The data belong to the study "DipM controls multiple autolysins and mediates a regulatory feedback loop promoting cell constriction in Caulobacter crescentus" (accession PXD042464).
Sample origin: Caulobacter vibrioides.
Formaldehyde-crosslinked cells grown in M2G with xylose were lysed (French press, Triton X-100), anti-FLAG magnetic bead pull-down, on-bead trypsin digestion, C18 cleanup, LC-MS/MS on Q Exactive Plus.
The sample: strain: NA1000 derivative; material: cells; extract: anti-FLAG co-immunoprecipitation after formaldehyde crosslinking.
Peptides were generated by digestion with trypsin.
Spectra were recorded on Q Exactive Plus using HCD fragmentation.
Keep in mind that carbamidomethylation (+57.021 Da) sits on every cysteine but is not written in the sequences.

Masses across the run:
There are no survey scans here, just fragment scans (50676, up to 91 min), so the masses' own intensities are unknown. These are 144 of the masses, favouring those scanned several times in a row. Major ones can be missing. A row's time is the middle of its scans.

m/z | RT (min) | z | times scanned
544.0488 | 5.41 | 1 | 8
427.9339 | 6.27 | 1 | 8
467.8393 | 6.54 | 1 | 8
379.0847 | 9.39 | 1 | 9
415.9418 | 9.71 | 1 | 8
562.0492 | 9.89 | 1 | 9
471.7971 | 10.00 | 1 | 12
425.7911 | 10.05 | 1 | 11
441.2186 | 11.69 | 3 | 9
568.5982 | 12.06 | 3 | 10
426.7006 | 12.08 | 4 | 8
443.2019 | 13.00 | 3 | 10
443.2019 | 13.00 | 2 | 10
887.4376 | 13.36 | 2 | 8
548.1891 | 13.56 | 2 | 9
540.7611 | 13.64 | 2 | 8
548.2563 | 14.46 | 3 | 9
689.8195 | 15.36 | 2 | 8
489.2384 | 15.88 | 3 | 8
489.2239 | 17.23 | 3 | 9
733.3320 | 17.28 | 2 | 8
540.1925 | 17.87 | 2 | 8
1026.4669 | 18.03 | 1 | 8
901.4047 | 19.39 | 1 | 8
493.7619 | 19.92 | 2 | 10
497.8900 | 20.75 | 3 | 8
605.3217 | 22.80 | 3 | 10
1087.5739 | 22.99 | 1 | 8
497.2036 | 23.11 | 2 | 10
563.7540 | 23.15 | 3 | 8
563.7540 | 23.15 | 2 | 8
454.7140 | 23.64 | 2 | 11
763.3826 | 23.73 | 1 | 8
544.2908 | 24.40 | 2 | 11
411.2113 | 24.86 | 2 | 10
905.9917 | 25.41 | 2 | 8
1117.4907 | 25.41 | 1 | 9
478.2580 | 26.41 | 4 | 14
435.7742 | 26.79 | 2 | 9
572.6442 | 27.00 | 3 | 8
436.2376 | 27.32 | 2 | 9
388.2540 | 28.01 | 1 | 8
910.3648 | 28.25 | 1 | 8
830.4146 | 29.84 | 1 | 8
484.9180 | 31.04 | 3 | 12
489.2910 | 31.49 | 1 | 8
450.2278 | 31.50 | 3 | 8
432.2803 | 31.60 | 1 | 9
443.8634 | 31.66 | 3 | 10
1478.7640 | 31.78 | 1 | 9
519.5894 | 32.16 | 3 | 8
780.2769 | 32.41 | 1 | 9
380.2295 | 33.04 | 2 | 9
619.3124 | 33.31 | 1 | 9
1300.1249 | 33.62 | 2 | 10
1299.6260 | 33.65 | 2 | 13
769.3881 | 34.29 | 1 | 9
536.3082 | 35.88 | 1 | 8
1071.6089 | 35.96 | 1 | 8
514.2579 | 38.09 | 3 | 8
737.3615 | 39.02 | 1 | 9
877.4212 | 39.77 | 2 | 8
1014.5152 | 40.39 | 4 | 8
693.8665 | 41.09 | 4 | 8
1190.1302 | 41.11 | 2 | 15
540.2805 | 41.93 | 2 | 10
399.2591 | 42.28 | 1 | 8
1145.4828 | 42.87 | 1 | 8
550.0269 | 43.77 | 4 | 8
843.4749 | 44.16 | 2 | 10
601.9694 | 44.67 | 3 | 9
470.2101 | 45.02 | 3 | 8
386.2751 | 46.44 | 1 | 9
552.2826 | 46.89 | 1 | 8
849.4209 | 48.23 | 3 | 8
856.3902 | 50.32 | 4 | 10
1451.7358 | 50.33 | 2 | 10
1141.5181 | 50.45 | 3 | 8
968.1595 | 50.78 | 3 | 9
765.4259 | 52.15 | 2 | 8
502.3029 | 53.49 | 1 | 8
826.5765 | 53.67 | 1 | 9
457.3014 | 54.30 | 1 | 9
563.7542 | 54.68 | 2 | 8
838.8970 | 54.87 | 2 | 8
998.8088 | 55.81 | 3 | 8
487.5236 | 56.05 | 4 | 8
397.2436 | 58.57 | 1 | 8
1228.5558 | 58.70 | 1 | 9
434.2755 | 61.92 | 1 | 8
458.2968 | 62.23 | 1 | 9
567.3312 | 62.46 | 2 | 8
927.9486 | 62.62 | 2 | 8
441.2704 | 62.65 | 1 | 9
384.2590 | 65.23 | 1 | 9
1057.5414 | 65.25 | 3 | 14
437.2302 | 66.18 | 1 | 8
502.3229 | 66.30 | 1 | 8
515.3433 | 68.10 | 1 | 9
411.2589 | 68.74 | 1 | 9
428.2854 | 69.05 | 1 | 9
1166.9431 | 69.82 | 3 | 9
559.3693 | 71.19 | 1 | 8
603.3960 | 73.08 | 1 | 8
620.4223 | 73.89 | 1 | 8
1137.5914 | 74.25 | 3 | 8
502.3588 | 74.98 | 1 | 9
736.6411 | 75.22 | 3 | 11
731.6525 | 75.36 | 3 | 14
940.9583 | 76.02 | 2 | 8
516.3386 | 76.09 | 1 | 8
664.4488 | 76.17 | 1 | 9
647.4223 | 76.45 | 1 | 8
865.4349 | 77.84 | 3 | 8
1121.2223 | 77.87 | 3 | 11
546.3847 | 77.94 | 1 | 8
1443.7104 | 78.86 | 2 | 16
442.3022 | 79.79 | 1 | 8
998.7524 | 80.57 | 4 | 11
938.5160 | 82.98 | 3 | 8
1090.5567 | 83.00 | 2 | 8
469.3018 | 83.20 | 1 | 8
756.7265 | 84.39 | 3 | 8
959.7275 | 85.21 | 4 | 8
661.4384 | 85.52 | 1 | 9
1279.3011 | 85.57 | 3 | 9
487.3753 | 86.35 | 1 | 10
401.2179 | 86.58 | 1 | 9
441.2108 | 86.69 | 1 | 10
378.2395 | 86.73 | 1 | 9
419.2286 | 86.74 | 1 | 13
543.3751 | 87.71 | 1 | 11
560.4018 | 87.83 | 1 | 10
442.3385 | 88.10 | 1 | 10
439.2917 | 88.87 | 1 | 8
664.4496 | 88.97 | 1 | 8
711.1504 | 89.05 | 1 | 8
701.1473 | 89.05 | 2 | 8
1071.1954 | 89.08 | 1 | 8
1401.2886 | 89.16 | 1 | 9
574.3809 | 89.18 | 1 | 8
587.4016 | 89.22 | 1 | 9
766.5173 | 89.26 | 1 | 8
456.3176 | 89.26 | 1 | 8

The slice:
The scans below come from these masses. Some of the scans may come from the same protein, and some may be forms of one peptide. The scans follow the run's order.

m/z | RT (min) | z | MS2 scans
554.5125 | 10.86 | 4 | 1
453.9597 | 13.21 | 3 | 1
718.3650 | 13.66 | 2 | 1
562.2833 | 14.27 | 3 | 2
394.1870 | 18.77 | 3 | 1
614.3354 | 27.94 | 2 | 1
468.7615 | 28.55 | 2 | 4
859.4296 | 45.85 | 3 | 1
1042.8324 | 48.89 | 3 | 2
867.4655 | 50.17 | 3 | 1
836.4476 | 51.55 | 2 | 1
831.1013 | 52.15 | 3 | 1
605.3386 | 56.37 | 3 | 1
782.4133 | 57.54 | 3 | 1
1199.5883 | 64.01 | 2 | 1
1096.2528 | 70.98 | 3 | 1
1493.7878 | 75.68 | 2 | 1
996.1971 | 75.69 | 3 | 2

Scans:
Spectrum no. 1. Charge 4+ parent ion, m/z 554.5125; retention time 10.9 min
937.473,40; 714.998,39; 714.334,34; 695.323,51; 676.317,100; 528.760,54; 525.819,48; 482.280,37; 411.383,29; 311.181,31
Rank 1: LASPCFTSHGRVGGMHETDR (confidence 60%) / none of these (confidence 40%)
From: Uncharacterized protein (CCNA_03015, A0A0H3CC13), if the peptide is right
Fragment assignments: {"b6": 676.317, "b14++": 714.334}

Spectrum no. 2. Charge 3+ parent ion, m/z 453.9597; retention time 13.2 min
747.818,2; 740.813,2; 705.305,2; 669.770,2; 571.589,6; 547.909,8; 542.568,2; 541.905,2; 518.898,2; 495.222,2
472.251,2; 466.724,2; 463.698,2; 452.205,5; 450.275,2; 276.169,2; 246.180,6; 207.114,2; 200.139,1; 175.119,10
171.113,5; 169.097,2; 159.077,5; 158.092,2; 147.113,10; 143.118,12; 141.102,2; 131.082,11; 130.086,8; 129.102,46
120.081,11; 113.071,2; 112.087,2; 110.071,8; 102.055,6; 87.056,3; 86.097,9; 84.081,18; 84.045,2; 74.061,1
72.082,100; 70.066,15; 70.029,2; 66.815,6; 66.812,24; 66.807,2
Rank 1: no reliable match

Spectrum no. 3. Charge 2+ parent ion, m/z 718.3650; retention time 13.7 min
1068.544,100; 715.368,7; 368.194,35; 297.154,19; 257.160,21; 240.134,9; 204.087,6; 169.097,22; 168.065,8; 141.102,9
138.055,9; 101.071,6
Rank 1: APAQPGQAGAPVESR (confidence 80%) / none of these (confidence 20%)
From: Glucose / sorbosone dehydrogenase (CCNA_01575, A0A0H3C7S1), if the peptide is right
Fragment assignments: {"y7": 715.368, "y11": 1068.544, "b2": 169.097, "b3": 240.134, "b4": 368.194, "a2": 141.102, "internal PAQ": 297.154, "immonium Q": 101.071}

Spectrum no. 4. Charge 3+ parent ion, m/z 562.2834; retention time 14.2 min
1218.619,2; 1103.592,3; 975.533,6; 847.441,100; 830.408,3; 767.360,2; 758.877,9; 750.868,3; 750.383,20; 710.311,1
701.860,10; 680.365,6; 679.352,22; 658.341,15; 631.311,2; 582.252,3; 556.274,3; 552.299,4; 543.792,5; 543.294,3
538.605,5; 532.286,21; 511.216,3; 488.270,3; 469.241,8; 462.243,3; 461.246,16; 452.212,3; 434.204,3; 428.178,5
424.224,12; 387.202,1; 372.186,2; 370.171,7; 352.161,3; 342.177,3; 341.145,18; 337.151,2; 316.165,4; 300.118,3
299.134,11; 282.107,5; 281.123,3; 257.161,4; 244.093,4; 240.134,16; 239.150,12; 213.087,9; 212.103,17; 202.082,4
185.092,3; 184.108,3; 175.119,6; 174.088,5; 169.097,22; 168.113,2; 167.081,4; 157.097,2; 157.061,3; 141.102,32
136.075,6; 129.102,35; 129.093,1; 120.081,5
Rank 1: APNSPDQKPAFAGQTR (confidence 99%)
From: Glucose / sorbosone dehydrogenase (CCNA_01575, A0A0H3C7S1)
Fragment assignments: {"y1": 175.119, "y4": 461.246, "y5": 532.286, "y6": 679.352, "y7": 750.383, "y8": 847.441, "y8++": 424.224, "y9": 975.533, "y9++": 488.270, "y10": 1103.592, "y10++": 552.299, "y11": 1218.619, "y12++": 658.341, "y13++": 701.860, "y14++": 758.877, "y15+++": 538.605, "b2": 169.097, "b4": 370.171, "b6": 582.252, "b7": 710.311, "y3-NH3": 387.202, "y8-NH3": 830.408, "y10-H2O++": 543.294, "y10-NH3++": 543.792, "b4-H2O": 352.161, "a2": 141.102, "a4": 342.177, "precursor-H2O+++": 556.274, "internal SP-CO": 157.097, "internal SP-H2O": 167.081, "internal NS-CO": 174.088, "internal PN-CO": 184.108, "internal SP": 185.092, "internal NS": 202.082, "internal PN": 212.103, "internal PD": 213.087, "internal DQ": 244.093, "internal QK": 257.161, "internal PNS-H2O": 281.123, "internal SPD-H2O": 282.107, "internal PNS": 299.134, "internal SPD": 300.118, "internal PAF": 316.165, "internal PDQ": 341.145, "internal DQK": 372.186, "internal SPDQ": 428.178, "internal PDQK": 469.241, "internal PNSPD": 511.216, "immonium F": 120.081}

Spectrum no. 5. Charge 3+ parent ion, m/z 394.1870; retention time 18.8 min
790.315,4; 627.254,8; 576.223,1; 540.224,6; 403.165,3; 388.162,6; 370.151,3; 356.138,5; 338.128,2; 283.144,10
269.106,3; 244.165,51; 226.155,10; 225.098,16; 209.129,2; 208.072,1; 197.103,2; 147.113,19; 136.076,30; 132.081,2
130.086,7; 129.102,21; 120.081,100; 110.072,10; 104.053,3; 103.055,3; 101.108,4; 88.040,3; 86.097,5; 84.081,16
Rank 1: FYSHMGVDPK (confidence 60%) / none of these (confidence 40%)
From: Multimodular transpeptidase-transglycosylase PBP 1A (pbp1A, A0A0H3C701), if the peptide is right
Fragment assignments: {"y1": 147.113, "y2": 244.165, "y1-H2O": 129.102, "y1-NH3": 130.086, "y2-H2O": 226.155, "a2": 283.144, "internal SH-CO": 197.103, "internal SH": 225.098, "internal HM": 269.106, "internal SHM-H2O": 338.128, "internal SHM": 356.138, "internal YSH-H2O": 370.151, "internal YSH": 388.162, "internal MGVD": 403.165, "immonium K-NH3": 84.081, "immonium D": 88.040, "immonium K": 101.108, "immonium M": 104.053, "immonium H": 110.072, "immonium F": 120.081, "immonium Y": 136.076}

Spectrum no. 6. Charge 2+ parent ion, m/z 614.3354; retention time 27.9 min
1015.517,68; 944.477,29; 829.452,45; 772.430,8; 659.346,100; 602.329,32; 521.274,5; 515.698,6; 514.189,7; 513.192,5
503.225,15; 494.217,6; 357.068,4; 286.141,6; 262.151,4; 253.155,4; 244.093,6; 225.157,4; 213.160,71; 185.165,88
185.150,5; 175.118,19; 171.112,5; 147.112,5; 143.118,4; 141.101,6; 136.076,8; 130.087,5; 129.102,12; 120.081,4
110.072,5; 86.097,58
Rank 1: VLADGLGPSGVSR (confidence 90%)
From: SGNH hydrolase family protein (CCNA_02235, A0A0H3C9W5)
Fragment assignments: {"y1": 175.118, "y2": 262.151, "y6": 602.329, "y7": 659.346, "y8": 772.430, "y9": 829.452, "y10": 944.477, "y11": 1015.517, "b2": 213.160, "a2": 185.165, "internal GL-CO": 143.118, "internal GL": 171.112, "internal ADG": 244.093, "internal DGL": 286.141, "immonium L/I": 86.097}

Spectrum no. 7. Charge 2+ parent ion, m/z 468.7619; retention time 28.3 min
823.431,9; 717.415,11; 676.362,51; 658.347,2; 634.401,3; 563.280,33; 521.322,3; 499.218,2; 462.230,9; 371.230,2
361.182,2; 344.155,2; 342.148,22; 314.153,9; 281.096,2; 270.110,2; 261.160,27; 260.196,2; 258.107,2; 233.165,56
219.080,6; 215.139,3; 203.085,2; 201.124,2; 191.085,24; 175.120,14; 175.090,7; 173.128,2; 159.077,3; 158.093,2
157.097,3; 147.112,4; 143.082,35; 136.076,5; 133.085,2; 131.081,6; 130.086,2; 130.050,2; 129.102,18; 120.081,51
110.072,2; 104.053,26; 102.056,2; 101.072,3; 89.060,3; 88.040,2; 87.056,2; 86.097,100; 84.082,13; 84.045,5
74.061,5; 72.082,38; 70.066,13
Rank 1: LFITTGER (confidence 99%)
From: Glucose / sorbosone dehydrogenase (CCNA_01575, A0A0H3C7S1)
Fragment assignments: {"y1": 175.120, "y3": 361.182, "y4": 462.230, "y5": 563.280, "y6": 676.362, "y7": 823.431, "b2": 261.160, "y1-NH3": 158.093, "y3-NH3": 344.155, "y6-H2O": 658.347, "a2": 233.165, "internal TG-CO": 131.081, "internal TG": 159.077, "internal IT": 215.139, "immonium T": 74.061, "immonium E-H2O": 84.045, "immonium L/I": 86.097, "immonium E": 102.056, "immonium F": 120.081}

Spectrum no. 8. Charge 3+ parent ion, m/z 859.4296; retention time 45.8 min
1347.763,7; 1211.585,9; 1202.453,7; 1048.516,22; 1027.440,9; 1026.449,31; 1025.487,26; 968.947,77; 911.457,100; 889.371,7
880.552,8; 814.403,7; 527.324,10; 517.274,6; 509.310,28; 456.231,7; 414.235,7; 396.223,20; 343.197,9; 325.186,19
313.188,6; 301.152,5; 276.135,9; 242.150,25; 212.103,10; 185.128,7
Rank 1: AIGATILPYSGSAYYHPPAEAEAAR (confidence 90%)
From: SGNH hydrolase family protein (CCNA_02235, A0A0H3C9W5)
Fragment assignments: {"y5": 517.274, "y8": 814.403, "y9": 911.457, "y9++": 456.231, "y10": 1048.516, "y11": 1211.585, "y18++": 968.947, "y19++": 1025.487, "b2": 185.128, "b3": 242.150, "b4": 313.188, "b5": 414.235, "b6": 527.324, "b5-H2O": 396.223, "b6-H2O": 509.310, "internal IGAT": 343.197}

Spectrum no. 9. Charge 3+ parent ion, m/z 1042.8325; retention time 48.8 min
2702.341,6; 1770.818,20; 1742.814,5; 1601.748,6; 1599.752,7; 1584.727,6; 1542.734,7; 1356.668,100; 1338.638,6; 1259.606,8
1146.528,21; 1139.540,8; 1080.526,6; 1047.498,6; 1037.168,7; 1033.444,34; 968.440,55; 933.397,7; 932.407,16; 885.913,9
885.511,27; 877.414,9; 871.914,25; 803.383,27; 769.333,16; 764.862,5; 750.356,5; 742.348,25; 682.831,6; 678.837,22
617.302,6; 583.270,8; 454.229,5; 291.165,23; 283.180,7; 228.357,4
Rank 1: GGDELNRPEPGKNYGWPLITYGEEYSGK (confidence 99%)
From: Glucose / sorbosone dehydrogenase (CCNA_01575, A0A0H3C7S1)
Fragment assignments: {"y3": 291.165, "y4": 454.229, "y5": 583.270, "y7": 769.333, "y8": 932.407, "y9": 1033.444, "y10": 1146.528, "y11": 1259.606, "y12": 1356.668, "y12++": 678.837, "y13": 1542.734, "y14": 1599.752, "b7": 742.348, "b9": 968.440, "b13++": 682.831, "b15": 1584.727, "b16": 1770.818, "b16++": 885.913, "y12-H2O": 1338.638, "b10-H2O": 1047.498, "b12-NH3++": 617.302, "a16": 1742.814, "precursor-NH3+++": 1037.168}

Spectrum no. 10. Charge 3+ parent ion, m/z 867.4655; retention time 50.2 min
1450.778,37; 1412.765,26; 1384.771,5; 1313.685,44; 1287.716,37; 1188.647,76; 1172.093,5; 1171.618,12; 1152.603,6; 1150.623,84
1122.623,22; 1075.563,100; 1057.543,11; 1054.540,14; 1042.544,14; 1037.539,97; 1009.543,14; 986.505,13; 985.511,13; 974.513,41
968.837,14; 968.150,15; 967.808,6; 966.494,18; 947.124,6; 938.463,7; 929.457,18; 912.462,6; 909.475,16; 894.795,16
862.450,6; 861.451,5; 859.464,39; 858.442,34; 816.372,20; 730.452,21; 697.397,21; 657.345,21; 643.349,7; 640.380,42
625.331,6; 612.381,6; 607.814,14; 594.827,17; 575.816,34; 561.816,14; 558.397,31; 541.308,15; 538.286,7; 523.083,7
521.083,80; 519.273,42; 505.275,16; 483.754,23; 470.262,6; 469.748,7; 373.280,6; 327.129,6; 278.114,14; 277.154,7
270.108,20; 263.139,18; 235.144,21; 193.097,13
Rank 1: VRDVAVGPDGAIYVLTDEGDGKLIK (confidence 99%)
From: Glucose / sorbosone dehydrogenase (CCNA_01575, A0A0H3C7S1)
Fragment assignments: {"y3": 373.280, "y5": 558.397, "y7": 730.452, "y9": 974.513, "y10": 1075.563, "y10++": 538.286, "y11": 1188.647, "y11++": 594.827, "y12": 1287.716, "y13": 1450.778, "b5": 541.308, "b6": 640.380, "b7": 697.397, "b9": 909.475, "b10": 966.494, "b10++": 483.754, "b11": 1037.539, "b11++": 519.273, "b12": 1150.623, "b12++": 575.816, "b13": 1313.685, "b13++": 657.345, "b14": 1412.765, "y10-H2O": 1057.543, "y11-NH3": 1171.618, "b17-H2O++": 862.450, "a6": 612.381, "a11": 1009.543, "a12": 1122.623, "internal YV-CO": 235.144, "internal YV": 263.139, "internal GPD": 270.108, "internal IY": 277.154, "internal GPDG": 327.129}

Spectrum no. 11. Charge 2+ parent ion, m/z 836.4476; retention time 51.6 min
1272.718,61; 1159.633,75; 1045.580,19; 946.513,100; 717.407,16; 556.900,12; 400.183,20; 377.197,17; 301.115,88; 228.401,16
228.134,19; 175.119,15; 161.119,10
Rank 1: DGQVLNVTQGALVAMR (confidence 99%)
From: Multimodular transpeptidase-transglycosylase PBP 1A (pbp1A, A0A0H3C701)
Fragment assignments: {"y1": 175.119, "y3": 377.197, "y7": 717.407, "y9": 946.513, "y10": 1045.580, "y11": 1159.633, "y12": 1272.718, "b3": 301.115, "b4": 400.183, "internal QV": 228.134}

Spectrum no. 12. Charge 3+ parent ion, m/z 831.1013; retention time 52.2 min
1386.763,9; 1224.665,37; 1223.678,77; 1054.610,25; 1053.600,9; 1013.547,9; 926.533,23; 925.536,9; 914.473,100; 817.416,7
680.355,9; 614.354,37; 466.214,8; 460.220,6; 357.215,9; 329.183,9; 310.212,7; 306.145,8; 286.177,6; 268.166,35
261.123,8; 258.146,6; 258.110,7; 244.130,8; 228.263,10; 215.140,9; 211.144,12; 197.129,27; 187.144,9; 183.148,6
Rank 1: LTAAYASVAAGEYPIVPHGVTEFK (confidence 90%)
From: Multimodular transpeptidase-transglycosylase PBP 1A (pbp1A, A0A0H3C701)
Fragment assignments: {"y6": 680.355, "y7": 817.416, "y8": 914.473, "y9": 1013.547, "y11": 1223.678, "y12": 1386.763, "b2": 215.140, "b3": 286.177, "b4": 357.215, "b2-H2O": 197.129, "b3-H2O": 268.166, "a2": 187.144, "internal PI-CO": 183.148, "internal PI": 211.144, "internal TAA": 244.130, "internal AGE": 258.110, "internal ASV": 258.146, "internal YP": 261.123, "internal AAY": 306.145, "internal PIV": 310.212, "internal ASVA": 329.183}

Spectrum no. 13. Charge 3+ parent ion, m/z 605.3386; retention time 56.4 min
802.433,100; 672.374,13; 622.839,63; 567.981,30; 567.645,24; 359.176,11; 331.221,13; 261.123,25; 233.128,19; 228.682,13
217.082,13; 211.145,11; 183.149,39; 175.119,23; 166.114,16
Rank 1: LPPYVPGAFIAIEDRR (confidence 90%)
From: Multimodular transpeptidase-transglycosylase PBP 1A (pbp1A, A0A0H3C701)
Fragment assignments: {"y1": 175.119, "y2": 331.221, "y2++": 166.114, "y11++": 622.839, "y12++": 672.374, "y14++": 802.433, "y15+++": 567.645, "b2": 211.145, "a2": 183.149, "internal PY-CO": 233.128, "internal PY": 261.123, "y15+++ M+1": 567.981}

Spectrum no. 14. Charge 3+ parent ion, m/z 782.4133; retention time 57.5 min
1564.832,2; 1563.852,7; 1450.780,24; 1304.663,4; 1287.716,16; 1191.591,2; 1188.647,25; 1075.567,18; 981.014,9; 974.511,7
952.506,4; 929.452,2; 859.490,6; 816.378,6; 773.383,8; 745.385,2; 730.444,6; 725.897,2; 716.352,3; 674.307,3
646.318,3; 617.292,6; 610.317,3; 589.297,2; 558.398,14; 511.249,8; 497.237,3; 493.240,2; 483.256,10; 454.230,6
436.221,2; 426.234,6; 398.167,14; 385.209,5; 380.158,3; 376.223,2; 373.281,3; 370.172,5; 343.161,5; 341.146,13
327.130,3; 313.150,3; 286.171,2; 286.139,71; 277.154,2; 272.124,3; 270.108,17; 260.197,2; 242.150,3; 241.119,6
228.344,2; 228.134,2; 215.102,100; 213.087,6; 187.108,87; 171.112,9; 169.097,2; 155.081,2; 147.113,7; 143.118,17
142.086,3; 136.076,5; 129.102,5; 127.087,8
Compared with scan 10, this peptide measures about 255.16 Da lighter. The peaks in common include scan 10's y3, y5, y7, y9, y10, y11, y12 and y13.
Rank 1: DVAVGPDGAIYVLTDEGDGKLIK (confidence 99%)
From: Glucose / sorbosone dehydrogenase (CCNA_01575, A0A0H3C7S1)
Fragment assignments: {"y1": 147.113, "y2": 260.197, "y3": 373.281, "y5": 558.398, "y7": 730.444, "y8": 859.490, "y9": 974.511, "y10": 1075.567, "y11": 1188.647, "y12": 1287.716, "y13": 1450.780, "y13++": 725.897, "y14": 1563.852, "y18++": 952.506, "y19++": 981.014, "b2": 215.102, "b3": 286.139, "b4": 385.209, "y1-H2O": 129.102, "a2": 187.108, "internal GP-CO": 127.087, "internal VA-CO": 143.118, "internal GP": 155.081, "internal VA": 171.112, "internal PD": 213.087, "internal AVG": 228.134, "internal GAI": 242.150, "internal GPD": 270.108, "internal IY": 277.154, "internal GPDG": 327.130, "internal PDGA": 341.146, "internal IYV": 376.223, "internal PDGAI": 454.230, "internal PDGAIY": 617.292, "immonium Y": 136.076}

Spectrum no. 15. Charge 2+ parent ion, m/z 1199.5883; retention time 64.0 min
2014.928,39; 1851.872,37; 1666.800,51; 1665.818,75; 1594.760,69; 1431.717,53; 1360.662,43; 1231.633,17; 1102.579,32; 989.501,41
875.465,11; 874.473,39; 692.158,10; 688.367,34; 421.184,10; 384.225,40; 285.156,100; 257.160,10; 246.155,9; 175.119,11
Rank 1: NGLVYWAYAEEIDSVNGTAVAR (confidence 99%)
From: Glucose / sorbosone dehydrogenase (CCNA_01575, A0A0H3C7S1)
Fragment assignments: {"y1": 175.119, "y2": 246.155, "y7": 688.367, "y9": 874.473, "y10": 989.501, "y11": 1102.579, "y12": 1231.633, "y13": 1360.662, "y14": 1431.717, "y15": 1594.760, "y16": 1665.818, "y17": 1851.872, "y18": 2014.928, "b3": 285.156, "b4": 384.225, "a3": 257.160, "internal YWA": 421.184}

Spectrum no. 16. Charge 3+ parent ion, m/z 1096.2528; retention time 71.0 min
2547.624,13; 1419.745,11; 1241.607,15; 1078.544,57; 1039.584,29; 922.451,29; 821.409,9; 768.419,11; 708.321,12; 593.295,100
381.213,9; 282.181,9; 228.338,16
Rank 1: DGKLSPAVTGLPAIYAEGQGGLLGVTLDPDYAK (confidence 90%)
From: Glucose / sorbosone dehydrogenase (CCNA_01575, A0A0H3C7S1)
Fragment assignments: {"y3": 381.213, "y5": 593.295, "y6": 708.321, "y7": 821.409, "y8": 922.451, "y10": 1078.544, "b8": 768.419, "b11": 1039.584, "internal LPA": 282.181}

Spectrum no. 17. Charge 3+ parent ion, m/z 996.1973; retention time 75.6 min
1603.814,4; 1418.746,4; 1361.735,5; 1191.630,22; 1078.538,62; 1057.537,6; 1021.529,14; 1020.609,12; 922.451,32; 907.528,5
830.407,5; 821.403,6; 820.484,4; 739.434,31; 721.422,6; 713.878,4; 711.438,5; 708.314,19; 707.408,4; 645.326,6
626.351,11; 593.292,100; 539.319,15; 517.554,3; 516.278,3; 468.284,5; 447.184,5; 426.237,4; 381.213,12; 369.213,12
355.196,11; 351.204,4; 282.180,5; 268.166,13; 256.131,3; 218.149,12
Against scan 16, this peptide measures about 300.17 Da lighter. The peaks in common include scan 16's y3, y5, y6, y7, y8 and y10. Moved by the same mass: scan 16's b11 to 739.434 (b8 here).
Rank 1: LSPAVTGLPAIYAEGQGGLLGVTLDPDYAK (confidence 99%)
From: Glucose / sorbosone dehydrogenase (CCNA_01575, A0A0H3C7S1)
Fragment assignments: {"y2": 218.149, "y3": 381.213, "y5": 593.292, "y6": 708.314, "y7": 821.403, "y8": 922.451, "y9": 1021.529, "y10": 1078.538, "y11": 1191.630, "y13": 1361.735, "y14": 1418.746, "y16": 1603.814, "b4": 369.213, "b5": 468.284, "b7": 626.351, "b8": 739.434, "b10": 907.528, "b11": 1020.609, "b4-H2O": 351.204, "b8-H2O": 721.422, "a8": 711.438, "internal SPA": 256.131, "internal PAV": 268.166, "internal LPA": 282.180, "internal SPAV": 355.196, "internal PAVTG": 426.237, "internal PDYA": 447.184, "internal PAIYA": 516.278, "internal PAVTGL": 539.319, "internal PAIYAE": 645.326}

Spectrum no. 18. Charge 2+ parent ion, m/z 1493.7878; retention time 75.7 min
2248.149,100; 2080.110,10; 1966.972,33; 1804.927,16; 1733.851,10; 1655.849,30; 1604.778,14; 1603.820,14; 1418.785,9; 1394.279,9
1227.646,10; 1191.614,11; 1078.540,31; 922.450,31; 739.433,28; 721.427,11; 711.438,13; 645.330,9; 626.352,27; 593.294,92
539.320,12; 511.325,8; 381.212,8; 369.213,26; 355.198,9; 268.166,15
Same neutral mass as scan 17, in a different charge state and at about the same time. Shared peaks include that scan's b7, b8, y3, y5, y8, y10, y11 and y16.
Rank 1: LSPAVTGLPAIYAEGQGGLLGVTLDPDYAK (confidence 90%)
From: Glucose / sorbosone dehydrogenase (CCNA_01575, A0A0H3C7S1)
Fragment assignments: {"y3": 381.212, "y5": 593.294, "y8": 922.450, "y10": 1078.540, "y11": 1191.614, "y16": 1603.820, "y19": 1966.972, "y22": 2248.149, "b4": 369.213, "b7": 626.352, "b8": 739.433, "b8-H2O": 721.427, "a8": 711.438, "internal PAV": 268.166, "internal SPAV": 355.198, "internal PAVTGL": 539.320}

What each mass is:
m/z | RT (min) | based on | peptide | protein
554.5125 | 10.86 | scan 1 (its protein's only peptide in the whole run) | LASPCFTSHGRVGGMHETDR (uncertain) | Uncharacterized protein (A0A0H3CC13), if the peptide is right (rests on one peptide)
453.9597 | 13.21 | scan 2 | unknown | -
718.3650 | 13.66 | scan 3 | APAQPGQAGAPVESR (uncertain) | Glucose / sorbosone dehydrogenase (A0A0H3C7S1), if the peptide is right
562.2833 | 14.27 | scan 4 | APNSPDQKPAFAGQTR | Glucose / sorbosone dehydrogenase (A0A0H3C7S1)
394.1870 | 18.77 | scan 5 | FYSHMGVDPK (uncertain) | pbp1A, if the peptide is right
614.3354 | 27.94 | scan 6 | VLADGLGPSGVSR | SGNH hydrolase family protein (A0A0H3C9W5)
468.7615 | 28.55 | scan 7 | LFITTGER | Glucose / sorbosone dehydrogenase (A0A0H3C7S1)
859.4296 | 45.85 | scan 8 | AIGATILPYSGSAYYHPPAEAEAAR | SGNH hydrolase family protein (A0A0H3C9W5)
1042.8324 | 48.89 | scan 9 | GGDELNRPEPGKNYGWPLITYGEEYSGK | Glucose / sorbosone dehydrogenase (A0A0H3C7S1)
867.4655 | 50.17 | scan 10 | VRDVAVGPDGAIYVLTDEGDGKLIK | Glucose / sorbosone dehydrogenase (A0A0H3C7S1)
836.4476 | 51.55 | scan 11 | DGQVLNVTQGALVAMR | pbp1A
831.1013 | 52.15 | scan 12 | LTAAYASVAAGEYPIVPHGVTEFK | pbp1A
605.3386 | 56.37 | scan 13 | LPPYVPGAFIAIEDRR | pbp1A
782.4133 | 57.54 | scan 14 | DVAVGPDGAIYVLTDEGDGKLIK | Glucose / sorbosone dehydrogenase (A0A0H3C7S1)
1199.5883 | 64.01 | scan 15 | NGLVYWAYAEEIDSVNGTAVAR | Glucose / sorbosone dehydrogenase (A0A0H3C7S1)
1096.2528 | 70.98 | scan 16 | DGKLSPAVTGLPAIYAEGQGGLLGVTLDPDYAK | Glucose / sorbosone dehydrogenase (A0A0H3C7S1)
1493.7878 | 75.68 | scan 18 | LSPAVTGLPAIYAEGQGGLLGVTLDPDYAK | Glucose / sorbosone dehydrogenase (A0A0H3C7S1)
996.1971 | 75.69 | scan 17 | LSPAVTGLPAIYAEGQGGLLGVTLDPDYAK | Glucose / sorbosone dehydrogenase (A0A0H3C7S1)

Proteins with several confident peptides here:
- Scans 4, 7, 9, 10, 14, 15, 16, 17 and 18: 8 peptides of Glucose / sorbosone dehydrogenase (CCNA_01575, A0A0H3C7S1). These scans cover residues 37-52, 100-154, 196-203, 275-302 and 379-403 of its 408 residues. Scan 3 may belong here too.
- Scans 6 and 8: 2 peptides of SGNH hydrolase family protein (CCNA_02235, A0A0H3C9W5). These scans cover residues 290-302 and 364-388 of its 451 residues.
- Scans 11, 12 and 13: 3 peptides of Multimodular transpeptidase-transglycosylase PBP 1A (pbp1A, A0A0H3C701). These scans cover residues 240-255, 471-486 and 618-641 of its 794 residues. Scan 5 may belong here too.